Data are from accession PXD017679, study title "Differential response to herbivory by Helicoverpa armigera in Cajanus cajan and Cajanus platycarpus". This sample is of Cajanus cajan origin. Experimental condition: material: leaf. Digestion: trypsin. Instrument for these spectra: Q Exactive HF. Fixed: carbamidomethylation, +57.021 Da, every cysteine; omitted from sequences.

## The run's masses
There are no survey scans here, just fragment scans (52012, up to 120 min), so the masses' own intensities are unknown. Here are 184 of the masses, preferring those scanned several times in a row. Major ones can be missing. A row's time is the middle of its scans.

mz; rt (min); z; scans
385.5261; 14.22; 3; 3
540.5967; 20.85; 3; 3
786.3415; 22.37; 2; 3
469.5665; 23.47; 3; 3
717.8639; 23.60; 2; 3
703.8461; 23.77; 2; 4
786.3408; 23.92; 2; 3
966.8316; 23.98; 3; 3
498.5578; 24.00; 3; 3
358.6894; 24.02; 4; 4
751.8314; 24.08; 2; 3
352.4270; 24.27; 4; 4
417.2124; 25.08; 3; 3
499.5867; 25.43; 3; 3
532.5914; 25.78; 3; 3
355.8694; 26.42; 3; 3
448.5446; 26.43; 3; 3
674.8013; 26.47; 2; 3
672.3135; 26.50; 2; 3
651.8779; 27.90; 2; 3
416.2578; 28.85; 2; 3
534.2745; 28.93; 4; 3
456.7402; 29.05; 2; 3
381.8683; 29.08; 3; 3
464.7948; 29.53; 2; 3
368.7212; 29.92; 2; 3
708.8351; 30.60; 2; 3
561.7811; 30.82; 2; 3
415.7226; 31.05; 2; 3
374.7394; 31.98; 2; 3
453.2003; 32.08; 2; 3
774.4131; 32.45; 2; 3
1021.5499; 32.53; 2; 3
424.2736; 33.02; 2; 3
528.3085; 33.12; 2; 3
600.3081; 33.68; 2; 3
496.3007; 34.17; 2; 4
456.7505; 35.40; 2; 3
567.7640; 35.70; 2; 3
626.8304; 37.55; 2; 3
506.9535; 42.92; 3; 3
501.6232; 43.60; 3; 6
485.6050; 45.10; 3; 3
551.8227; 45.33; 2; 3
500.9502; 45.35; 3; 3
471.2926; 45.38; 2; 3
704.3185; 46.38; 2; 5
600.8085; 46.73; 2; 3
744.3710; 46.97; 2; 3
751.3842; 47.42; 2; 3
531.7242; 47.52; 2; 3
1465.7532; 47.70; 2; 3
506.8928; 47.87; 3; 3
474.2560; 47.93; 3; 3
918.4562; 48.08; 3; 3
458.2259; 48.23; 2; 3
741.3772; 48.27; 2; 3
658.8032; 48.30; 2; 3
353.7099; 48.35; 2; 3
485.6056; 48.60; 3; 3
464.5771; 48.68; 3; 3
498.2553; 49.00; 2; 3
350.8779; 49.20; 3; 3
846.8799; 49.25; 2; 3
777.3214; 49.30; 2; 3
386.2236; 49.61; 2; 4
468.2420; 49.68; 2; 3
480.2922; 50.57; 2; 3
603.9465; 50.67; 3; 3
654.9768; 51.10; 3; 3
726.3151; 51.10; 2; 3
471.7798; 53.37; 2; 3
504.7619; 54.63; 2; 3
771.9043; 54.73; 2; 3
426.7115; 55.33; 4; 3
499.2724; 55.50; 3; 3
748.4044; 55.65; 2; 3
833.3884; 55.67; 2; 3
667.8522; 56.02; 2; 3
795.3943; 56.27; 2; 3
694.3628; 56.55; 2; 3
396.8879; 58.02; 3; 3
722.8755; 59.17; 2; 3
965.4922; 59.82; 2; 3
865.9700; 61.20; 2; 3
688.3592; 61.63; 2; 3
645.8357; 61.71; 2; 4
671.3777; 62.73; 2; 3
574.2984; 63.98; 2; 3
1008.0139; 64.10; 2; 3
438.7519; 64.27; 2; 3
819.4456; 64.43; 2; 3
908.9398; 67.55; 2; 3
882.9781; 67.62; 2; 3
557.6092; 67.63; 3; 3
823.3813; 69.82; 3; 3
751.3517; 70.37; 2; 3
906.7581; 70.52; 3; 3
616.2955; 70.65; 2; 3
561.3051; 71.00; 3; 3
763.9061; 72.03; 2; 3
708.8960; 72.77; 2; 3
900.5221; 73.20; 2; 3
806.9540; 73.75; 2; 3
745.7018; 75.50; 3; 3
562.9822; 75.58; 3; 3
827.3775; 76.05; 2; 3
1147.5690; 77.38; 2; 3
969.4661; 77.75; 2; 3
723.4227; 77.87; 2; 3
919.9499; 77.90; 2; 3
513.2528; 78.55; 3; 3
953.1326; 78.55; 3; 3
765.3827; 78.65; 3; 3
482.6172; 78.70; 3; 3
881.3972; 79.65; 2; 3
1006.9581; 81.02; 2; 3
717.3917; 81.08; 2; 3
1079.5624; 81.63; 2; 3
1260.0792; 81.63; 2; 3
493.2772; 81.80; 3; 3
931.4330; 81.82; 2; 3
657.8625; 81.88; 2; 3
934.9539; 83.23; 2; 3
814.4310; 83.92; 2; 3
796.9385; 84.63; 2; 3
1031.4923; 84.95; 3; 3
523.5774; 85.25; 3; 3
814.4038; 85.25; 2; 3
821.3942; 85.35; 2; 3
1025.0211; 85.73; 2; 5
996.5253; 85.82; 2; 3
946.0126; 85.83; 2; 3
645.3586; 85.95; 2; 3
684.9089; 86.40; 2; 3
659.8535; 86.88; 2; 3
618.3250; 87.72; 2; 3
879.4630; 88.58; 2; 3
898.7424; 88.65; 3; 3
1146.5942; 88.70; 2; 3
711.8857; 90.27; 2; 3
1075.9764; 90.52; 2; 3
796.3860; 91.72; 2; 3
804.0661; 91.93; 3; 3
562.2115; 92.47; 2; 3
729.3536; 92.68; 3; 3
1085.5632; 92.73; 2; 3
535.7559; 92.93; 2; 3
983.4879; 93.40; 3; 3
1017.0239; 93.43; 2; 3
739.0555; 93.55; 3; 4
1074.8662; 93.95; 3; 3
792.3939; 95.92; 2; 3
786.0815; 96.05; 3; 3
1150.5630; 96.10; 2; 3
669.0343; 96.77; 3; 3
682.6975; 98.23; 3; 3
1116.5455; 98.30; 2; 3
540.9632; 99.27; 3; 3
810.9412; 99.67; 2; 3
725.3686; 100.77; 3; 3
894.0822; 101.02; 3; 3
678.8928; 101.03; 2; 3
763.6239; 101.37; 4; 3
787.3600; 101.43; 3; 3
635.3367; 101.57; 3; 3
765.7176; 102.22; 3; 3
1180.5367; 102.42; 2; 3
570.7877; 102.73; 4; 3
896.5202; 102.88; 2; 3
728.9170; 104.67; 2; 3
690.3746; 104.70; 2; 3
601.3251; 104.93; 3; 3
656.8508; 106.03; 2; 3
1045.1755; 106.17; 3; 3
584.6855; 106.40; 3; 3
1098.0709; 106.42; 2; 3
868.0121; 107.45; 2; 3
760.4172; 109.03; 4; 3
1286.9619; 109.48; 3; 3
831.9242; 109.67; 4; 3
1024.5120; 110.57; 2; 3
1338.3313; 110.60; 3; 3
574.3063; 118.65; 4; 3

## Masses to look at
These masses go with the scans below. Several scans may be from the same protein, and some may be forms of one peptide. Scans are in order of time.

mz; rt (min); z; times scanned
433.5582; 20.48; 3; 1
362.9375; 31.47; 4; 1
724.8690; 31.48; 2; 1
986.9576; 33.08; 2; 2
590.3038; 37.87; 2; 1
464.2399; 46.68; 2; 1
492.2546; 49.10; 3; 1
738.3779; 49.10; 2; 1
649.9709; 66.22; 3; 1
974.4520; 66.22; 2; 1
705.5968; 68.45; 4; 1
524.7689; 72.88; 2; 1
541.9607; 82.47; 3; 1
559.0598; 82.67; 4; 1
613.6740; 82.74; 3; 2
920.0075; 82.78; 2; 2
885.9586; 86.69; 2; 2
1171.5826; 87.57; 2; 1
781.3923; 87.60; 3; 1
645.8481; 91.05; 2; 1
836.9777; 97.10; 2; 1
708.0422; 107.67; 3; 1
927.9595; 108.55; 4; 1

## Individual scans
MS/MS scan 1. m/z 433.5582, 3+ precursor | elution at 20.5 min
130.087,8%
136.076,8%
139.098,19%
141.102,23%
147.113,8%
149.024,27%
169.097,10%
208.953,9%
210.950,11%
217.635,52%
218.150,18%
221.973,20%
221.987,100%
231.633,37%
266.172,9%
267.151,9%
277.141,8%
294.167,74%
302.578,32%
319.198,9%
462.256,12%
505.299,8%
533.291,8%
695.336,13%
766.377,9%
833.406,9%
Peak annotations: {"y1": 147.113, "y4": 462.256, "y4(2+)": 231.633, "y5": 533.291, "y5(2+)": 267.151, "b6": 766.377, "y1-NH3": 130.087}
Candidate: FMRMTVADSIK
Estimated confidence: leaning
Protein: Retrovirus-related Pol polyprotein from transposon TNT 1-94 (KK1_042301, A0A151R237), if the peptide is right

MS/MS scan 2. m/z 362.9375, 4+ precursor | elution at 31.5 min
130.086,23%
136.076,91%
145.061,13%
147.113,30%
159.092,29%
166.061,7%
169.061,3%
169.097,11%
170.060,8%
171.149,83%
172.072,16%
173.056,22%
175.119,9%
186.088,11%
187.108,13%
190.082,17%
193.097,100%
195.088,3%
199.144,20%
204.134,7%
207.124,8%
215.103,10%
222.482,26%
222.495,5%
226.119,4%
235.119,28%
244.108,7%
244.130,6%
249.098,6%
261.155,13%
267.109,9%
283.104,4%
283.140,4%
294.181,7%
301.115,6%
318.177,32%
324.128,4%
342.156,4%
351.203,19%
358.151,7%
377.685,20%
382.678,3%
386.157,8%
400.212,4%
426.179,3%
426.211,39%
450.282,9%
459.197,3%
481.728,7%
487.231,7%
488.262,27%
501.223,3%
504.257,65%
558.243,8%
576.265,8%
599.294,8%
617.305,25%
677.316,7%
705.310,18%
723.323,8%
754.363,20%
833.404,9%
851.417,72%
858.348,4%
Peak annotations: {"y1": 147.113, "y2": 294.181, "y3": 351.203, "y4": 488.262, "y5": 617.305, "y6": 754.363, "y6(2+)": 377.685, "y7": 851.417, "y7(2+)": 426.211, "y10(2+)": 576.265, "b2": 199.144, "y1-NH3": 130.086, "y5-H2O": 599.294, "y7-H2O": 833.404, "y8-NH3(2+)": 481.728, "a2": 171.149, "internal GQP": 283.140, "internal DGQ": 301.115, "internal EHG": 324.128, "internal HGF": 342.156, "internal PHEH": 501.223, "internal PHEHG": 558.243, "internal PHEHGF": 705.310}
Candidate: VVVDGQPHEHGFK
Estimated confidence: confident
Protein: Uricase (KK1_006267, A0A151U2U9)

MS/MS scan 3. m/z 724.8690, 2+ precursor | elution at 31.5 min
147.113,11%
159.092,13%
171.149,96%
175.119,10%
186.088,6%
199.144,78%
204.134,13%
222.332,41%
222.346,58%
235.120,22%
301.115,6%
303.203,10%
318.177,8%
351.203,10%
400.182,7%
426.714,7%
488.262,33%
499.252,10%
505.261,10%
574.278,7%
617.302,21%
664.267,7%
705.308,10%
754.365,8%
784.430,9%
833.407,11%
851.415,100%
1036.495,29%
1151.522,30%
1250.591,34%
Same neutral mass as scan 2, at another charge and at about the same time. The peaks in common include that scan's b2, y1, y3, y4, y5, y6 and y7.
Peak annotations: {"y1": 147.113, "y3": 351.203, "y4": 488.262, "y5": 617.302, "y6": 754.365, "y7": 851.415, "y9": 1036.495, "y10": 1151.522, "y11": 1250.591, "b2": 199.144, "y7-H2O": 833.407, "a2": 171.149, "internal GQ": 186.088, "internal PH": 235.120, "internal DGQ": 301.115, "internal VDGQ": 400.182, "internal PHEHGF": 705.308}
Candidate: VVVDGQPHEHGFK
Estimated confidence: confident
Protein: Uricase (KK1_006267, A0A151U2U9)

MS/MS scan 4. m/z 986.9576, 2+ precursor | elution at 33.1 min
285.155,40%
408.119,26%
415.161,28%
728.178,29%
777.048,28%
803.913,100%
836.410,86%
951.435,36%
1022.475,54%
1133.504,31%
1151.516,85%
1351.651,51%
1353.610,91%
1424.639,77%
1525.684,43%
Peak annotations: {"y9": 836.410, "y12": 1151.516, "y14": 1353.610, "y15": 1424.639, "y16": 1525.684, "b3": 285.155, "b9": 951.435, "b10": 1022.475, "y12-H2O": 1133.504}
Candidate: VANYTATTEADSGTSGQTAK
Estimated confidence: fairly confident
Protein: Nucleoporin autopeptidase (KK1_007249, A0A151U5J8)

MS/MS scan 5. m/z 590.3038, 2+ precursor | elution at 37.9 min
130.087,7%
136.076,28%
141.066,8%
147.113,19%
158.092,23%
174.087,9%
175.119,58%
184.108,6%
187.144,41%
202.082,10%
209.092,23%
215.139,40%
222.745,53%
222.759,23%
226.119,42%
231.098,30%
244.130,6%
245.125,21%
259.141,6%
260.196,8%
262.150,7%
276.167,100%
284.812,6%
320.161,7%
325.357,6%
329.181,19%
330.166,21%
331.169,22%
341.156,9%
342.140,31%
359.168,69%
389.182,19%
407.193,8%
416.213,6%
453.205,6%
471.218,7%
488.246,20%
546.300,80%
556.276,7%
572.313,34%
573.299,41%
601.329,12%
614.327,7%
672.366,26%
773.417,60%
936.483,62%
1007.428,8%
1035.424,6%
Peak annotations: {"y1": 175.119, "y2": 276.167, "y4": 488.246, "y5": 601.329, "y6": 672.366, "y7": 773.417, "y8": 936.483, "b2": 244.130, "b3": 407.193, "y1-NH3": 158.092, "y2-NH3": 259.141, "y4-NH3": 471.218, "b2-H2O": 226.119, "b3-H2O": 389.182, "imm. Y": 136.076}
Candidate: DKYTALPDTR
Estimated confidence: confident
Protein: Uricase (KK1_006267, A0A151U2U9)

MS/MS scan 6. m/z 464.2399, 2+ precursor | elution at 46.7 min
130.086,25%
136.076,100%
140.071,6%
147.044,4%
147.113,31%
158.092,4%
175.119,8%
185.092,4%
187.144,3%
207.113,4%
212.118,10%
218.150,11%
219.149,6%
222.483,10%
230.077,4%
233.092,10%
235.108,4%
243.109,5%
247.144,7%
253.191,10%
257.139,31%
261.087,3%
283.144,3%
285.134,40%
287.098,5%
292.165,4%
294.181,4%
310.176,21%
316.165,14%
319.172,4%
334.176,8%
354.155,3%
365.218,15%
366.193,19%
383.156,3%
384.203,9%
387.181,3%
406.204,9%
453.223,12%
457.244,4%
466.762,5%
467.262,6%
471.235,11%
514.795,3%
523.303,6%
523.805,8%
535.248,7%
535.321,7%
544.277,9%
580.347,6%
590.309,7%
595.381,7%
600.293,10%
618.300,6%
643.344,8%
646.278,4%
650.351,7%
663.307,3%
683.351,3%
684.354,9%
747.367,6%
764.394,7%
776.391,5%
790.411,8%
Peak annotations: {"y1": 147.113, "y2": 310.176, "y3": 457.244, "y4": 544.277, "y5": 643.344, "y6": 790.411, "b2": 285.134, "b3": 384.203, "b4": 471.235, "b5": 618.300, "y1-NH3": 130.086, "y2-H2O": 292.165, "b3-H2O": 366.193, "b4-H2O": 453.223, "b5-H2O": 600.293, "a2": 257.139, "a5": 590.309, "internal SF-CO": 207.113, "internal FV-CO": 219.149, "internal SF": 235.108, "internal FV": 247.144, "internal FVS-H2O": 316.165, "internal FVS": 334.176, "imm. Y": 136.076}
Candidate: HFVSFYK
Estimated confidence: confident
Protein: Uricase (KK1_006267, A0A151U2U9)

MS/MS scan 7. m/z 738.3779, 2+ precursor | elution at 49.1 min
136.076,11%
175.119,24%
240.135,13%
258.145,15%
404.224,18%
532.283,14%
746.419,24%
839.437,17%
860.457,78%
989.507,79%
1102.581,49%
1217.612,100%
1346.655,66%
Peak annotations: {"y1": 175.119, "y4": 404.224, "y5": 532.283, "y7": 746.419, "y8": 860.457, "y9": 989.507, "y10": 1102.581, "y11": 1217.612, "y12": 1346.655, "b2": 258.145, "b2-H2O": 240.135}
Candidate: KEDLENTLQSAAR at M+1
Estimated confidence: confident
Protein: Protein TIC 22-like, chloroplastic (KK1_040472, A0A151R724)

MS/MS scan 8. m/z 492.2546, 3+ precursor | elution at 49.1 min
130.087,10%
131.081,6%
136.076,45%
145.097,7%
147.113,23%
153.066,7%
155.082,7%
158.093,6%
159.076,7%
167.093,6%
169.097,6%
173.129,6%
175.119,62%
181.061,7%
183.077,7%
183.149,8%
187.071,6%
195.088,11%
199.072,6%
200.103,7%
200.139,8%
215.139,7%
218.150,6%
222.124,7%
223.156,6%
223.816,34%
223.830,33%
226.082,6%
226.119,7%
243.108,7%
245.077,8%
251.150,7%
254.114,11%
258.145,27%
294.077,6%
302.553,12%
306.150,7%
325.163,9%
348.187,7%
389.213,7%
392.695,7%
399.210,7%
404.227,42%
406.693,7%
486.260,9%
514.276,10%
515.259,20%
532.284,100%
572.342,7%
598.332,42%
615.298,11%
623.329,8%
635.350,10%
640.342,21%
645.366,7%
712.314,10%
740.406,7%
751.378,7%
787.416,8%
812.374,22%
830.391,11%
Peak annotations: {"y1": 175.119, "y4": 404.227, "y5": 532.284, "y6": 645.366, "b2": 258.145, "b4": 486.260, "b5": 615.298, "b7": 830.391, "y1-NH3": 158.093, "y5-H2O": 514.276, "y5-NH3": 515.259, "b6-NH3": 712.314, "b7-H2O": 812.374, "b7-H2O(2+)": 406.693, "internal SA-CO": 131.081, "internal SA": 159.076, "internal TL": 215.139, "internal ED": 245.077}
Candidate: KEDLENTLQSAAR
Estimated confidence: confident
Protein: Protein TIC 22-like, chloroplastic (KK1_040472, A0A151R724)

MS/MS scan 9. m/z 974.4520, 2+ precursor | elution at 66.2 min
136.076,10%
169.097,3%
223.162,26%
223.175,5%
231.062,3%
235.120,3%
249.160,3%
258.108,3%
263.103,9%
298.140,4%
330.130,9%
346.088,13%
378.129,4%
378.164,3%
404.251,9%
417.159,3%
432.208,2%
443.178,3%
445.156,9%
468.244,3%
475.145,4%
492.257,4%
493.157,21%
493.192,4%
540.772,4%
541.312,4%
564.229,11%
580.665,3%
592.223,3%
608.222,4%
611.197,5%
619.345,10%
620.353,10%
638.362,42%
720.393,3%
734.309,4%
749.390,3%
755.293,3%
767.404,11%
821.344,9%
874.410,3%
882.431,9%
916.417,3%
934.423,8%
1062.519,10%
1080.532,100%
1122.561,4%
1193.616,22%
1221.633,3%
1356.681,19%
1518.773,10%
Peak annotations: {"y4": 404.251, "y5": 541.312, "y6": 638.362, "y7": 767.404, "y8": 882.431, "y10": 1080.532, "y10(2+)": 540.772, "y11": 1193.616, "y12": 1356.681, "b2": 263.103, "b3": 378.129, "b4": 493.157, "b5": 592.223, "b6": 755.293, "y6-H2O": 620.353, "y7-H2O": 749.390, "y10-H2O": 1062.519, "b4-H2O": 475.145, "a5": 564.229, "internal DD": 231.062, "internal PH": 235.120, "internal DDV": 330.130, "internal DDD": 346.088, "internal DVY": 378.164, "internal PTDE": 443.178, "internal DDDV": 445.156, "internal PHGSI": 492.257, "internal DDVY": 493.192, "imm. Y": 136.076}
Candidate: FDDDVYLPTDEPHGSIK
Estimated confidence: confident
Protein: Uricase (KK1_006267, A0A151U2U9)

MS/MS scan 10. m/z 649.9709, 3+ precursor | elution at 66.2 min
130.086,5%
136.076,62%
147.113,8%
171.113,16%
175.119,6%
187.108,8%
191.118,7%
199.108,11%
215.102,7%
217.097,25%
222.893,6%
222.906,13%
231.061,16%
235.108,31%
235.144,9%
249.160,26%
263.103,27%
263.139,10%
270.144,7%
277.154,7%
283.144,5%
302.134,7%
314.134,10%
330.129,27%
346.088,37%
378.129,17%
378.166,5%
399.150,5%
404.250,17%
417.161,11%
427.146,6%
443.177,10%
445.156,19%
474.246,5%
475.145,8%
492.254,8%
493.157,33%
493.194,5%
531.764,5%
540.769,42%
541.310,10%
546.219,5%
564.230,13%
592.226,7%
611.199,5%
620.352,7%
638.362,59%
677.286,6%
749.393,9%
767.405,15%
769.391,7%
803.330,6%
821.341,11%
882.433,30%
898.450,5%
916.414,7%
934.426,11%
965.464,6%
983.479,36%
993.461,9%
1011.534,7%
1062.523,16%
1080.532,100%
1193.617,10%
The same neutral mass as scan 9, at another charge and at about the same time. Recurring here: scan 9's y4, y5, y6, y7, y8, y10, y10(2+) and y11.
Peak annotations: {"y1": 147.113, "y4": 404.250, "y5": 541.310, "y6": 638.362, "y7": 767.405, "y8": 882.433, "y9": 983.479, "y10": 1080.532, "y10(2+)": 540.769, "y11": 1193.617, "b2": 263.103, "b3": 378.129, "b4": 493.157, "b5": 592.226, "y1-NH3": 130.086, "y6-H2O": 620.352, "y7-H2O": 749.393, "y9-H2O": 965.464, "y10-H2O": 1062.523, "y10-H2O(2+)": 531.764, "b4-H2O": 475.145, "a2": 235.108, "a5": 564.230, "internal PT-CO": 171.113, "internal DV-CO": 187.108, "internal PT": 199.108, "internal DV": 215.102, "internal DD": 231.061, "internal VY-CO": 235.144, "internal YL-CO": 249.160, "internal VY": 263.139, "internal YL": 277.154, "internal PTD": 314.134, "internal DDV": 330.129, "internal DDD": 346.088, "internal DVY": 378.166, "internal PTDE": 443.177, "internal DDDV": 445.156, "internal PHGSI": 492.254, "internal DDVY": 493.194, "internal PTDEPH": 677.286, "imm. Y": 136.076}
Candidate: FDDDVYLPTDEPHGSIK
Estimated confidence: confident
Protein: Uricase (KK1_006267, A0A151U2U9)

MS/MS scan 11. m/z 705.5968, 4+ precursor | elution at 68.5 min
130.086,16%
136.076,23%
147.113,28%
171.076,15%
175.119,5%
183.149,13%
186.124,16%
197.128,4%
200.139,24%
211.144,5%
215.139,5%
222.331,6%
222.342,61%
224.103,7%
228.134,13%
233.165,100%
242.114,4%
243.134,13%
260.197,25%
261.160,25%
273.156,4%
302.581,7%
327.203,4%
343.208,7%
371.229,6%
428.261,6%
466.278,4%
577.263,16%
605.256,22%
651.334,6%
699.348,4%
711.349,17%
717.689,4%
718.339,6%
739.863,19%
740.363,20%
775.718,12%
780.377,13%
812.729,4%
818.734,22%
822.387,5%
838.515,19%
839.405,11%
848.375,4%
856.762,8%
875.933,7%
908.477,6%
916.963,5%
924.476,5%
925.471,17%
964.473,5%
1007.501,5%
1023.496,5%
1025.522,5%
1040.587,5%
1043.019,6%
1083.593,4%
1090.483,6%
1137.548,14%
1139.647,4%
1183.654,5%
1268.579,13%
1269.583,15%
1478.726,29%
Peak annotations: none made
Candidate: no reliable match

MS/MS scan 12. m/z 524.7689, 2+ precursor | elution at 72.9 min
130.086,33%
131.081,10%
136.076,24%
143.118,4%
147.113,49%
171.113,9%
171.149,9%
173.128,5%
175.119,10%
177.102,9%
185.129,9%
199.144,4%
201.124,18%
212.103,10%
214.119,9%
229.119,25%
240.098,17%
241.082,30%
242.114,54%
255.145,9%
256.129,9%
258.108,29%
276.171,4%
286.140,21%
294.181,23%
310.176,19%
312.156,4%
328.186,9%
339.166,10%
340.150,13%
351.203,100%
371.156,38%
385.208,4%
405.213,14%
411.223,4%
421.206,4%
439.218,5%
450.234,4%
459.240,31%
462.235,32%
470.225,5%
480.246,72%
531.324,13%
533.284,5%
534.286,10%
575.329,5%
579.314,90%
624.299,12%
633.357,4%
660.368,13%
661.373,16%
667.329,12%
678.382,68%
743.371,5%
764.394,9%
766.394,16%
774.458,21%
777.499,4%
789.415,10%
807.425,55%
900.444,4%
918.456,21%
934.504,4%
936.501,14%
Peak annotations: {"y1": 147.113, "y2": 294.181, "y3": 351.203, "y4": 480.246, "y5": 579.314, "y6": 678.382, "y7": 807.425, "b2": 242.114, "b3": 371.156, "b4": 470.225, "y1-NH3": 130.086, "y2-H2O": 276.171, "y4-H2O": 462.235, "y6-H2O": 660.368, "y7-H2O": 789.415, "y8-NH3": 918.456, "y8-H2O(2+)": 459.240, "a2": 214.119, "internal VV-CO": 171.149, "internal VV": 199.144, "internal EV-CO": 201.124, "internal EV": 229.119, "internal QE-H2O": 240.098, "internal QE": 258.108, "internal VEG": 286.140, "internal EVV": 328.186, "internal VVEG": 385.208}
Candidate: (ac)-AQEVVEGFK
Estimated confidence: confident
Protein: Uricase (KK1_006267, A0A151U2U9)
Likely also present: LGIVDIEYK (2+, m/z 525.30): b2 171.113, y2 310.176, y3 439.218, y5 667.329, y6 766.394, y8 936.501

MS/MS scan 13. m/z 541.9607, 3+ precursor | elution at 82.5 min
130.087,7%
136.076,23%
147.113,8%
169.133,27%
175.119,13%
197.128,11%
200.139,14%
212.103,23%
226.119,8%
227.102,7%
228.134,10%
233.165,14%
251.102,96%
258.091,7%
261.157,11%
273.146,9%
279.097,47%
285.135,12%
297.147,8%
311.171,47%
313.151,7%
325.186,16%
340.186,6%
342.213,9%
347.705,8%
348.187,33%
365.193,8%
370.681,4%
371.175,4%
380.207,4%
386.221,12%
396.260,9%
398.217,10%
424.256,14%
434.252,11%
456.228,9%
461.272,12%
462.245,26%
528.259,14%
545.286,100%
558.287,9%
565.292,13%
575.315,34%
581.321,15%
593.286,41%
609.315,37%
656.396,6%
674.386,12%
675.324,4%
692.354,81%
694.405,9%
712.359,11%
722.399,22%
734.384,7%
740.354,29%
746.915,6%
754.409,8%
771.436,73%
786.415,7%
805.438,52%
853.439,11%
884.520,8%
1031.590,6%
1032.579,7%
Peak annotations: {"y1": 147.113, "y2": 261.157, "y3": 348.187, "y4": 461.272, "y5": 575.315, "y6": 674.386, "y7": 771.436, "y7(2+)": 386.221, "y8": 884.520, "y9": 1031.590, "y13(2+)": 746.915, "b4": 456.228, "b5": 593.286, "b5(2+)": 297.147, "b6": 740.354, "b6(2+)": 370.681, "b7": 853.439, "y1-NH3": 130.087, "y5-NH3": 558.287, "y7-NH3": 754.409, "y8-NH3(2+)": 434.252, "a5": 565.292, "a6": 712.359, "internal PVN": 311.171, "internal PNL": 325.186, "internal NLH": 365.193, "internal LHF": 398.217, "internal IPVN": 424.256, "internal PNLH": 462.245, "internal PNLHF": 609.315, "internal PNLHFI": 722.399}
Candidate: MPNLHFIPVNISNK
Estimated confidence: confident
Protein: Uricase (KK1_006267, A0A151U2U9)

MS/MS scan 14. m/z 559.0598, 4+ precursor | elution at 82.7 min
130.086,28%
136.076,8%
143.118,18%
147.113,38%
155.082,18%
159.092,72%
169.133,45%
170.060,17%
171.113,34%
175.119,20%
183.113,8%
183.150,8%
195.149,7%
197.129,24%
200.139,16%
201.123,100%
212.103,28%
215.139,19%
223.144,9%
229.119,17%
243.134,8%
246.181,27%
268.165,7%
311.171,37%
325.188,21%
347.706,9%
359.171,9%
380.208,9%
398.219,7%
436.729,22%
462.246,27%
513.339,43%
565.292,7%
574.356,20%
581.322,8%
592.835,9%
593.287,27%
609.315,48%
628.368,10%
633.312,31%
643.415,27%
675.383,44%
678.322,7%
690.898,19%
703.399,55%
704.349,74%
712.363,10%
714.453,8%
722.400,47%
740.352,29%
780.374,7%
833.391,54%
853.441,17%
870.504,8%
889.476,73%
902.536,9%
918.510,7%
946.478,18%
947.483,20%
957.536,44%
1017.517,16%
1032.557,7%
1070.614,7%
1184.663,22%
Compared with scan 13, the neutral mass is about 609.35 Da heavier. The peaks in common include that scan's b5, b6, b7 and y1. Shifted by that mass, divided by the ion's charge: scan 13's y2 to 870.504 (y8 here), y3 to 957.536 (y9 here), y4 to 1070.614 (y10 here), y5 to 1184.663 (y11 here), y7(2+) to 690.898 (y13(2+) here).
Peak annotations: {"y1": 147.113, "y2": 246.181, "y5": 513.339, "y6": 628.368, "y8": 870.504, "y9": 957.536, "y10": 1070.614, "y11": 1184.663, "y11(2+)": 592.835, "y13(2+)": 690.898, "b5": 593.287, "b6": 740.352, "b7": 853.441, "y1-NH3": 130.086, "a5": 565.292, "a6": 712.363, "internal GPI": 268.165, "internal PVN": 311.171, "internal PNL": 325.188, "internal LHF": 398.219, "internal PNLH": 462.246, "internal PNLHF": 609.315, "internal PNLHFI": 722.400}
Candidate: MPNLHFIPVNISNKDGPIVK
Estimated confidence: confident
Protein: Uricase (KK1_006267, A0A151U2U9)
Likely also present: VALEACVQAR (2+, m/z 558.80): b2 171.113, y1 175.119, y5 633.312, y6 704.349, y7 833.391, y8 946.478, y9 1017.517

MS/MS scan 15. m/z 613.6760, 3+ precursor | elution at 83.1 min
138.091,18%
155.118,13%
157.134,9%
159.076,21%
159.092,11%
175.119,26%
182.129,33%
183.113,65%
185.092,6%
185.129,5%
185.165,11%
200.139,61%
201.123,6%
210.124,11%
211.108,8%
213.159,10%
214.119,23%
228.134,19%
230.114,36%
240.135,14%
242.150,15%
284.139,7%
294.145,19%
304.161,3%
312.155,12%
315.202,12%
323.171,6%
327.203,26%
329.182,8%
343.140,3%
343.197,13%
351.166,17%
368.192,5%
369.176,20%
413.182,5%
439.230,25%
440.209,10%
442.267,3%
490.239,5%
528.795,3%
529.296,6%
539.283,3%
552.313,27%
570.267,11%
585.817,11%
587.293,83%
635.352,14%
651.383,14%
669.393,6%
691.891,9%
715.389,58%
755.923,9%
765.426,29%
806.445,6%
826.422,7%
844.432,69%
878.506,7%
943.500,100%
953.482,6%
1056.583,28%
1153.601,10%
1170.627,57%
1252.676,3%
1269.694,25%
Peak annotations: {"y1": 175.119, "y2": 304.161, "y3": 490.239, "y4": 587.293, "y5": 715.389, "y6": 844.432, "y7": 943.500, "y8": 1056.583, "y8(2+)": 528.795, "y9": 1170.627, "y9(2+)": 585.817, "y10": 1269.694, "y10(2+)": 635.352, "y11(2+)": 691.891, "y13(2+)": 755.923, "y14(2+)": 806.445, "b2": 228.134, "b3": 329.182, "b7": 669.393, "y4-NH3": 570.267, "y6-H2O": 826.422, "y9-NH3": 1153.601, "y10-NH3": 1252.676, "b2-H2O": 210.124, "b2-NH3": 211.108, "b3-NH3": 312.155, "b4-H2O": 368.192, "b4-NH3": 369.176, "b5-H2O": 439.230, "b5-NH3": 440.209, "b6-H2O": 552.313, "b7-H2O": 651.383, "b8-H2O": 765.426, "b9-H2O": 878.506, "a2": 200.139, "internal AI-CO": 157.134, "internal TG": 159.076, "internal VT-H2O": 183.113, "internal AI": 185.129, "internal IV-CO": 185.165, "internal VT": 201.123, "internal IV": 213.159, "internal VN": 214.119, "internal TGA": 230.114, "internal GAI": 242.150, "internal PW": 284.139, "internal IVN": 327.203, "internal TGAI": 343.197, "internal PWE": 413.182, "imm. W": 159.092}
Candidate: QVTGAIVNIVEKPWER
Estimated confidence: confident
Protein: Uricase (KK1_006267, A0A151U2U9)

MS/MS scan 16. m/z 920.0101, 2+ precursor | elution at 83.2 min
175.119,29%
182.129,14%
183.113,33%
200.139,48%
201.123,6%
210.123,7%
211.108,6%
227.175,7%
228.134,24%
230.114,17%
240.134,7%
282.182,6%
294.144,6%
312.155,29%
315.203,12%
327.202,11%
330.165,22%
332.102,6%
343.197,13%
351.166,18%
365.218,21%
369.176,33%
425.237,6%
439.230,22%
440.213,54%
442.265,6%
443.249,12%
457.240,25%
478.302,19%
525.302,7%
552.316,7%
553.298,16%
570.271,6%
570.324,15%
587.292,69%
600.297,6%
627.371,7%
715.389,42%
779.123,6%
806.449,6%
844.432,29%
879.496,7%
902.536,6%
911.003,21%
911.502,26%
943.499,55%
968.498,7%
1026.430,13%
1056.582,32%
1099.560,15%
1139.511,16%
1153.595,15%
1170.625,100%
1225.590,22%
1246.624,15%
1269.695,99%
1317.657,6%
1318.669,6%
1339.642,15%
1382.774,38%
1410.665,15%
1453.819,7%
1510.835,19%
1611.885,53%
The same neutral mass as scan 15, at another charge and at about the same time. The peaks in common include scan 15's y4, y5, y6, y7, y8, y9, y10 and y14(2+).
Peak annotations: {"y1": 175.119, "y4": 587.292, "y5": 715.389, "y6": 844.432, "y7": 943.499, "y8": 1056.582, "y9": 1170.625, "y10": 1269.695, "y11": 1382.774, "y12": 1453.819, "y13": 1510.835, "y14": 1611.885, "y14(2+)": 806.449, "b2": 228.134, "b5": 457.240, "b6": 570.324, "y4-NH3": 570.271, "y9-NH3": 1153.595, "b2-H2O": 210.123, "b2-NH3": 211.108, "b3-NH3": 312.155, "b4-NH3": 369.176, "b5-H2O": 439.230, "b5-NH3": 440.213, "b6-H2O": 552.316, "b6-NH3": 553.298, "b9-NH3": 879.496, "a2": 200.139, "precursor-H2O(2+)": 911.003, "precursor-NH3(2+)": 911.502, "internal VT-H2O": 183.113, "internal VT": 201.123, "internal TGA": 230.114, "internal IVN": 327.202, "internal TGAI": 343.197}
Candidate: QVTGAIVNIVEKPWER
Estimated confidence: confident
Protein: Uricase (KK1_006267, A0A151U2U9)

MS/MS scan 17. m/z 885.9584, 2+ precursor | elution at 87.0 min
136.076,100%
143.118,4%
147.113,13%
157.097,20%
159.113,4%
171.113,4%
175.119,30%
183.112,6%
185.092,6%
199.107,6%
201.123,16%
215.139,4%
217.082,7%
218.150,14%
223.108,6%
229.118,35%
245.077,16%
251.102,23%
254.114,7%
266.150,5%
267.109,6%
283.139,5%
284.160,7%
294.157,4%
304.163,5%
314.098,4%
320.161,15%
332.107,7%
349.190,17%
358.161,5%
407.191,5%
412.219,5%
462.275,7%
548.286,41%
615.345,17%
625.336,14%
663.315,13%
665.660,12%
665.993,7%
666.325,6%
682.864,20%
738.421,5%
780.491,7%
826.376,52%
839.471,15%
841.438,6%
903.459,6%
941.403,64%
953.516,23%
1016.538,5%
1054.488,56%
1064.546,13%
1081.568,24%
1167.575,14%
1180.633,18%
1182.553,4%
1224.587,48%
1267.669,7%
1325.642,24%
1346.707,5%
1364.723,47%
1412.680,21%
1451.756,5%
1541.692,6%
Peak annotations: {"y1": 147.113, "y2": 218.150, "y3": 349.190, "y4": 462.275, "y5": 625.336, "y6": 738.421, "y7": 839.471, "y8": 953.516, "y9": 1081.568, "y10": 1180.633, "y11": 1267.669, "y12": 1364.723, "y12(2+)": 682.864, "y13": 1451.756, "b2": 157.097, "b3": 320.161, "b4": 407.191, "y2-NH3": 201.123, "y9-NH3": 1064.546, "y12-H2O": 1346.707, "internal PSV-H2O": 266.150, "internal PSV": 284.160, "internal PSVQ": 412.219, "imm. Y": 136.076}
Candidate: GVYSPSVQNTLYLMAK
Estimated confidence: confident
Protein: Uricase (KK1_006267, A0A151U2U9)

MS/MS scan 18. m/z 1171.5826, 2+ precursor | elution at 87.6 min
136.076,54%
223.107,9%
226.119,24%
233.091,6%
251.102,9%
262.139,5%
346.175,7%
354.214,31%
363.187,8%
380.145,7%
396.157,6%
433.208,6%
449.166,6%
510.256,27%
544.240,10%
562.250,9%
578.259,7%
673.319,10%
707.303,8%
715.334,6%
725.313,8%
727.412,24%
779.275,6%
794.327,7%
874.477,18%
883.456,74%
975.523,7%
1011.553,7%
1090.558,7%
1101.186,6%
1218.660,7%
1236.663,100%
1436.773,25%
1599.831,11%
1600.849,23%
Peak annotations: {"y2": 262.139, "y3": 363.187, "y4": 510.256, "y5": 673.319, "y7": 883.456, "y8": 1011.553, "y10": 1236.663, "y12": 1436.773, "y13": 1599.831, "b2": 251.102, "y10-H2O": 1218.660, "b2-H2O": 233.091, "b3-H2O": 396.157, "b6-H2O": 725.313, "a2": 223.107, "internal PQ": 226.119, "internal PQK": 354.214, "internal SYE": 380.145, "internal PQKPLY": 727.412, "imm. Y": 136.076}
Candidate: YSYESLYSLPQKPLYFTDK
Estimated confidence: confident
Protein: Uricase (KK1_006267, A0A151U2U9)

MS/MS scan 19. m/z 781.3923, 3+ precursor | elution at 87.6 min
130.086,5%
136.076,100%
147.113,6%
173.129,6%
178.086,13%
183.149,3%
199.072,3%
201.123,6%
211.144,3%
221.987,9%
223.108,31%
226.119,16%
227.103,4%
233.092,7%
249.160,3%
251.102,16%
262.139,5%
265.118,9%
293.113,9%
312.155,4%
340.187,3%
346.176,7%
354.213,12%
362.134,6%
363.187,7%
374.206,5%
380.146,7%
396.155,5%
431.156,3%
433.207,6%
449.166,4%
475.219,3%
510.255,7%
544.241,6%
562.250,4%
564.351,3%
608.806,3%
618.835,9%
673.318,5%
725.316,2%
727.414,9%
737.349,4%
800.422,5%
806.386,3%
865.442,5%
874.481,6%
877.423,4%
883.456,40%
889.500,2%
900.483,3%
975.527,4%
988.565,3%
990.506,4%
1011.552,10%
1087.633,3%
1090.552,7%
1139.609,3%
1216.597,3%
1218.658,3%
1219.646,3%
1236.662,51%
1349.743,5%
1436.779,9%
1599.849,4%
The same neutral mass as scan 18, at another charge and at about the same time. Shared peaks include that scan's y3, y4, y5, y7, y8, y10, y12 and y13.
Peak annotations: {"y1": 147.113, "y2": 262.139, "y3": 363.187, "y4": 510.255, "y5": 673.318, "y7": 883.456, "y8": 1011.552, "y9": 1139.609, "y10": 1236.662, "y10(2+)": 618.835, "y11": 1349.743, "y12": 1436.779, "y13": 1599.849, "y13(2+)": 800.422, "y15(2+)": 900.483, "b2": 251.102, "y1-NH3": 130.086, "y7-H2O": 865.442, "y10-H2O": 1218.658, "y10-NH3": 1219.646, "b2-H2O": 233.092, "b3-H2O": 396.155, "b6-H2O": 725.316, "a2": 223.108, "internal SL-CO": 173.129, "internal LP-CO": 183.149, "internal SL": 201.123, "internal LP": 211.144, "internal PQ": 226.119, "internal YE-CO": 265.118, "internal YE": 293.113, "internal PQK": 354.213, "internal SYE-H2O": 362.134, "internal PLY": 374.206, "internal SYE": 380.146, "internal PQKPL": 564.351, "internal PQKPLY": 727.414, "internal PLYFTD": 737.349, "imm. Y": 136.076}
Candidate: YSYESLYSLPQKPLYFTDK
Estimated confidence: confident
Protein: Uricase (KK1_006267, A0A151U2U9)

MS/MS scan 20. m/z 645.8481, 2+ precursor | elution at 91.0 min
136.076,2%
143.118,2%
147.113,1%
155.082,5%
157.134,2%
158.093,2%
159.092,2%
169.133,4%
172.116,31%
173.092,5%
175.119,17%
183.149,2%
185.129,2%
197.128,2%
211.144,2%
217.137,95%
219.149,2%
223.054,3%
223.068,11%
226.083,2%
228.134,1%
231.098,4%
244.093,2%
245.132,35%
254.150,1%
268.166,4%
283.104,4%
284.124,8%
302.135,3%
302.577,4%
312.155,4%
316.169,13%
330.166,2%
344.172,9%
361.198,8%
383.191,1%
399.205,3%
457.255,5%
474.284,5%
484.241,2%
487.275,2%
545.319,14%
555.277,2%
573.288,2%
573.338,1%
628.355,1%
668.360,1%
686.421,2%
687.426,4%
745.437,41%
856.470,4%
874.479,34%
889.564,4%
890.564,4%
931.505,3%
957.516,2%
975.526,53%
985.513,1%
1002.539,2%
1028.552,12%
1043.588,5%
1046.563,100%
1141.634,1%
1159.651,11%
Peak annotations: {"y1": 175.119, "y2": 361.198, "y3": 474.284, "y4": 545.319, "y6": 745.437, "y7": 874.479, "y8": 975.526, "y9": 1046.563, "y10": 1159.651, "b2": 245.132, "b3": 316.169, "y1-NH3": 158.093, "y2-NH3": 344.172, "y3-NH3": 457.255, "y5-H2O": 628.355, "y7-H2O": 856.470, "y8-H2O": 957.516, "y9-H2O": 1028.552, "y10-H2O": 1141.634, "b4-H2O": 399.205, "a2": 217.137, "internal AT-H2O": 155.082, "internal LA-CO": 157.134, "internal AT": 173.092, "internal LA": 185.129, "internal TE": 231.098, "internal ATE-H2O": 284.124, "internal ATE": 302.135, "internal TEV-H2O": 312.155, "internal TEV": 330.166, "imm. W": 159.092}
Candidate: MLATEVTALWR
Estimated confidence: confident
Protein: Uricase (KK1_006267, A0A151U2U9)

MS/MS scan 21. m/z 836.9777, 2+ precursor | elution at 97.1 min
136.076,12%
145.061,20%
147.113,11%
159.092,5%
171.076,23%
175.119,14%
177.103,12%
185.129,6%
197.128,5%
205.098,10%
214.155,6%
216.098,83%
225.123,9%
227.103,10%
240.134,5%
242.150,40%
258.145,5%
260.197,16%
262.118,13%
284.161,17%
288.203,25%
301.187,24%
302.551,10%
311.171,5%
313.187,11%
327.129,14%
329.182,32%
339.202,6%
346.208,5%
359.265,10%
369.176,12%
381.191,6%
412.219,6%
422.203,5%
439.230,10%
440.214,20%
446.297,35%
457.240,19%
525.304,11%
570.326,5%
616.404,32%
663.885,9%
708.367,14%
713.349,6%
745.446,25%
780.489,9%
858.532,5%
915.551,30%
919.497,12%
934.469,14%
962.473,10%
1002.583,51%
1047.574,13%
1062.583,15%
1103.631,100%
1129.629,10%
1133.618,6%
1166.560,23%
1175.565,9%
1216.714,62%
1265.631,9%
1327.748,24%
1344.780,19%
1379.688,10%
Peak annotations: {"y1": 147.113, "y2": 260.197, "y3": 359.265, "y4": 446.297, "y6": 616.404, "y7": 745.446, "y8": 858.532, "y9": 915.551, "y10": 1002.583, "y11": 1103.631, "y12": 1216.714, "y13": 1344.780, "b2": 145.061, "b3": 216.098, "b4": 329.182, "b5": 457.240, "b6": 570.326, "y13-NH3": 1327.748, "y13-H2O(2+)": 663.885, "b4-H2O": 311.171, "b5-H2O": 439.230, "b5-NH3": 440.214, "a4": 301.187, "internal AL": 185.129, "internal LQ-CO": 214.155, "internal SGI-H2O": 240.134, "internal LQ": 242.150, "internal SGI": 258.145, "internal ALQ": 313.187}
Candidate: SGALQLTSGIEGLSVLK
Estimated confidence: confident
Protein: Uricase (KK1_006267, A0A151U2U9)
Likely also present: GFGFVTMSTLEEVEK (2+, m/z 837.41): b2 205.098, b3 262.118, y8 934.469, y10 1166.560, y11 1265.631

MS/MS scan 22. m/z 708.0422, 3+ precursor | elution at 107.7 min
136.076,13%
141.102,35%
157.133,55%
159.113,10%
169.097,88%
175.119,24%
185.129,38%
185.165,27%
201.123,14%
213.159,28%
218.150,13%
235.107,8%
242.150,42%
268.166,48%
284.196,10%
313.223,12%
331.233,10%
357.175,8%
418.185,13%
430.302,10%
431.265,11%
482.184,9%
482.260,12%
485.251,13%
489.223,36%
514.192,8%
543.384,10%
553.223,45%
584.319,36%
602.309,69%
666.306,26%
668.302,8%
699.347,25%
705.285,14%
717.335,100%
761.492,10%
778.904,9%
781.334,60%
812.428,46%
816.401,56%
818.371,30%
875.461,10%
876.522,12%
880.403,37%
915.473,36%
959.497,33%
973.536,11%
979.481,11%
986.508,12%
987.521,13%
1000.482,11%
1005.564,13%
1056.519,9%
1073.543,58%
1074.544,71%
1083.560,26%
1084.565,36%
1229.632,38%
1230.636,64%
Peak annotations: {"y2": 218.150, "y3": 331.233, "y4": 430.302, "y5": 543.384, "y7": 761.492, "y8": 876.522, "y9": 1005.564, "b6": 705.285, "b7": 818.371, "y2-NH3": 201.123, "y3-H2O": 313.223, "b9-H2O": 1000.482}
Candidate: AKECSEILSVEDFAIVLAK
Estimated confidence: fairly confident
Protein: Uricase (KK1_006267, A0A151U2U9)
Likely also present: AIGVNFIDVYFR (2+, m/z 707.38): y1 175.119, b2 185.129, b3 242.150, y3 485.251, y4 584.319, y5 699.347, y6 812.428, y7 959.497, y8 1073.543, y10 1229.632

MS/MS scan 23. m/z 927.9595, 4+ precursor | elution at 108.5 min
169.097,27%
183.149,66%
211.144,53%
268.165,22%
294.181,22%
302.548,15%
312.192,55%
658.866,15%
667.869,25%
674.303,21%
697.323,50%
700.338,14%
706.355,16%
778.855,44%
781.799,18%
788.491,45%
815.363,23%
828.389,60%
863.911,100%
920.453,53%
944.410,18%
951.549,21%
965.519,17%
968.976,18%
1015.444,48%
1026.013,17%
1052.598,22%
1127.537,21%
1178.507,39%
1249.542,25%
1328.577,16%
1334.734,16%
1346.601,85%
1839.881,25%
Peak annotations: {"y8": 700.338, "y9": 815.363, "y10": 944.410, "y11": 1015.444, "y12": 1178.507, "y13": 1249.542, "y14": 1346.601, "b10": 1127.537, "b12(2+)": 697.323, "b13(2+)": 778.855, "b14(2+)": 828.389, "b15(2+)": 863.911, "b16": 1839.881, "b16(2+)": 920.453, "b17(2+)": 968.976, "y14-H2O": 1328.577, "internal PA": 169.097, "internal LP-CO": 183.149, "internal LP": 211.144, "internal PLT-H2O": 294.181, "internal PLT": 312.192}
Candidate: TVDDGIHELFHEYVALPLPLTPAYAEDGGAGSHSK at M+2
Estimated confidence: fairly confident
Protein: AC transposase (KK1_001849, A0A151SLE9)

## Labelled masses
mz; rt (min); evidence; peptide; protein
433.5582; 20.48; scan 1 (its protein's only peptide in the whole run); FMRMTVADSIK (uncertain); Retrovirus-related Pol polyprotein from transposon TNT 1-94 (A0A151R237), if the peptide is right (rests on one peptide)
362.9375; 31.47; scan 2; VVVDGQPHEHGFK; Uricase (A0A151U2U9)
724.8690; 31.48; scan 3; VVVDGQPHEHGFK; Uricase (A0A151U2U9)
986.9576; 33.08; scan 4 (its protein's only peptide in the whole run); VANYTATTEADSGTSGQTAK; Nucleoporin autopeptidase (A0A151U5J8) (rests on one peptide)
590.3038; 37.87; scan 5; DKYTALPDTR; Uricase (A0A151U2U9)
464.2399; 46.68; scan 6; HFVSFYK; Uricase (A0A151U2U9)
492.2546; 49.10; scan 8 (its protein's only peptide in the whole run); KEDLENTLQSAAR; Protein TIC 22-like, chloroplastic (A0A151R724) (rests on one peptide)
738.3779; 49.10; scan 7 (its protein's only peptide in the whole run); KEDLENTLQSAAR at M+1; Protein TIC 22-like, chloroplastic (A0A151R724) (rests on one peptide)
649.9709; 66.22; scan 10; FDDDVYLPTDEPHGSIK; Uricase (A0A151U2U9)
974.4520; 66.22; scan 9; FDDDVYLPTDEPHGSIK; Uricase (A0A151U2U9)
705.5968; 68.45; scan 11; unassigned; -
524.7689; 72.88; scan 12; (ac)-AQEVVEGFK; Uricase (A0A151U2U9)
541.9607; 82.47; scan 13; MPNLHFIPVNISNK; Uricase (A0A151U2U9)
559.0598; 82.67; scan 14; MPNLHFIPVNISNKDGPIVK; Uricase (A0A151U2U9)
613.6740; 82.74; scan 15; QVTGAIVNIVEKPWER; Uricase (A0A151U2U9)
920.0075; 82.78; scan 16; QVTGAIVNIVEKPWER; Uricase (A0A151U2U9)
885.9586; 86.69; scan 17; GVYSPSVQNTLYLMAK; Uricase (A0A151U2U9)
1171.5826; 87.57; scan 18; YSYESLYSLPQKPLYFTDK; Uricase (A0A151U2U9)
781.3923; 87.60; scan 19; YSYESLYSLPQKPLYFTDK; Uricase (A0A151U2U9)
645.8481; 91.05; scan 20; MLATEVTALWR; Uricase (A0A151U2U9)
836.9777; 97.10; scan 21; SGALQLTSGIEGLSVLK; Uricase (A0A151U2U9)
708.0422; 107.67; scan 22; AKECSEILSVEDFAIVLAK; Uricase (A0A151U2U9)
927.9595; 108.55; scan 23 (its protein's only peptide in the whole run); TVDDGIHELFHEYVALPLPLTPAYAEDGGAGSHSK at M+2; AC transposase (A0A151SLE9) (rests on one peptide)

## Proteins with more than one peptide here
- Scans 2, 3, 5, 6, 9, 10, 12, 13, 14, 15, 16, 17, 18, 19, 20, 21 and 22: 13 peptides of Uricase (KK1_006267, A0A151U2U9). These scans cover residues 2-10, 74-128, 143-159, 171-180, 183-212, 231-246 and 262-298 of its 310 residues.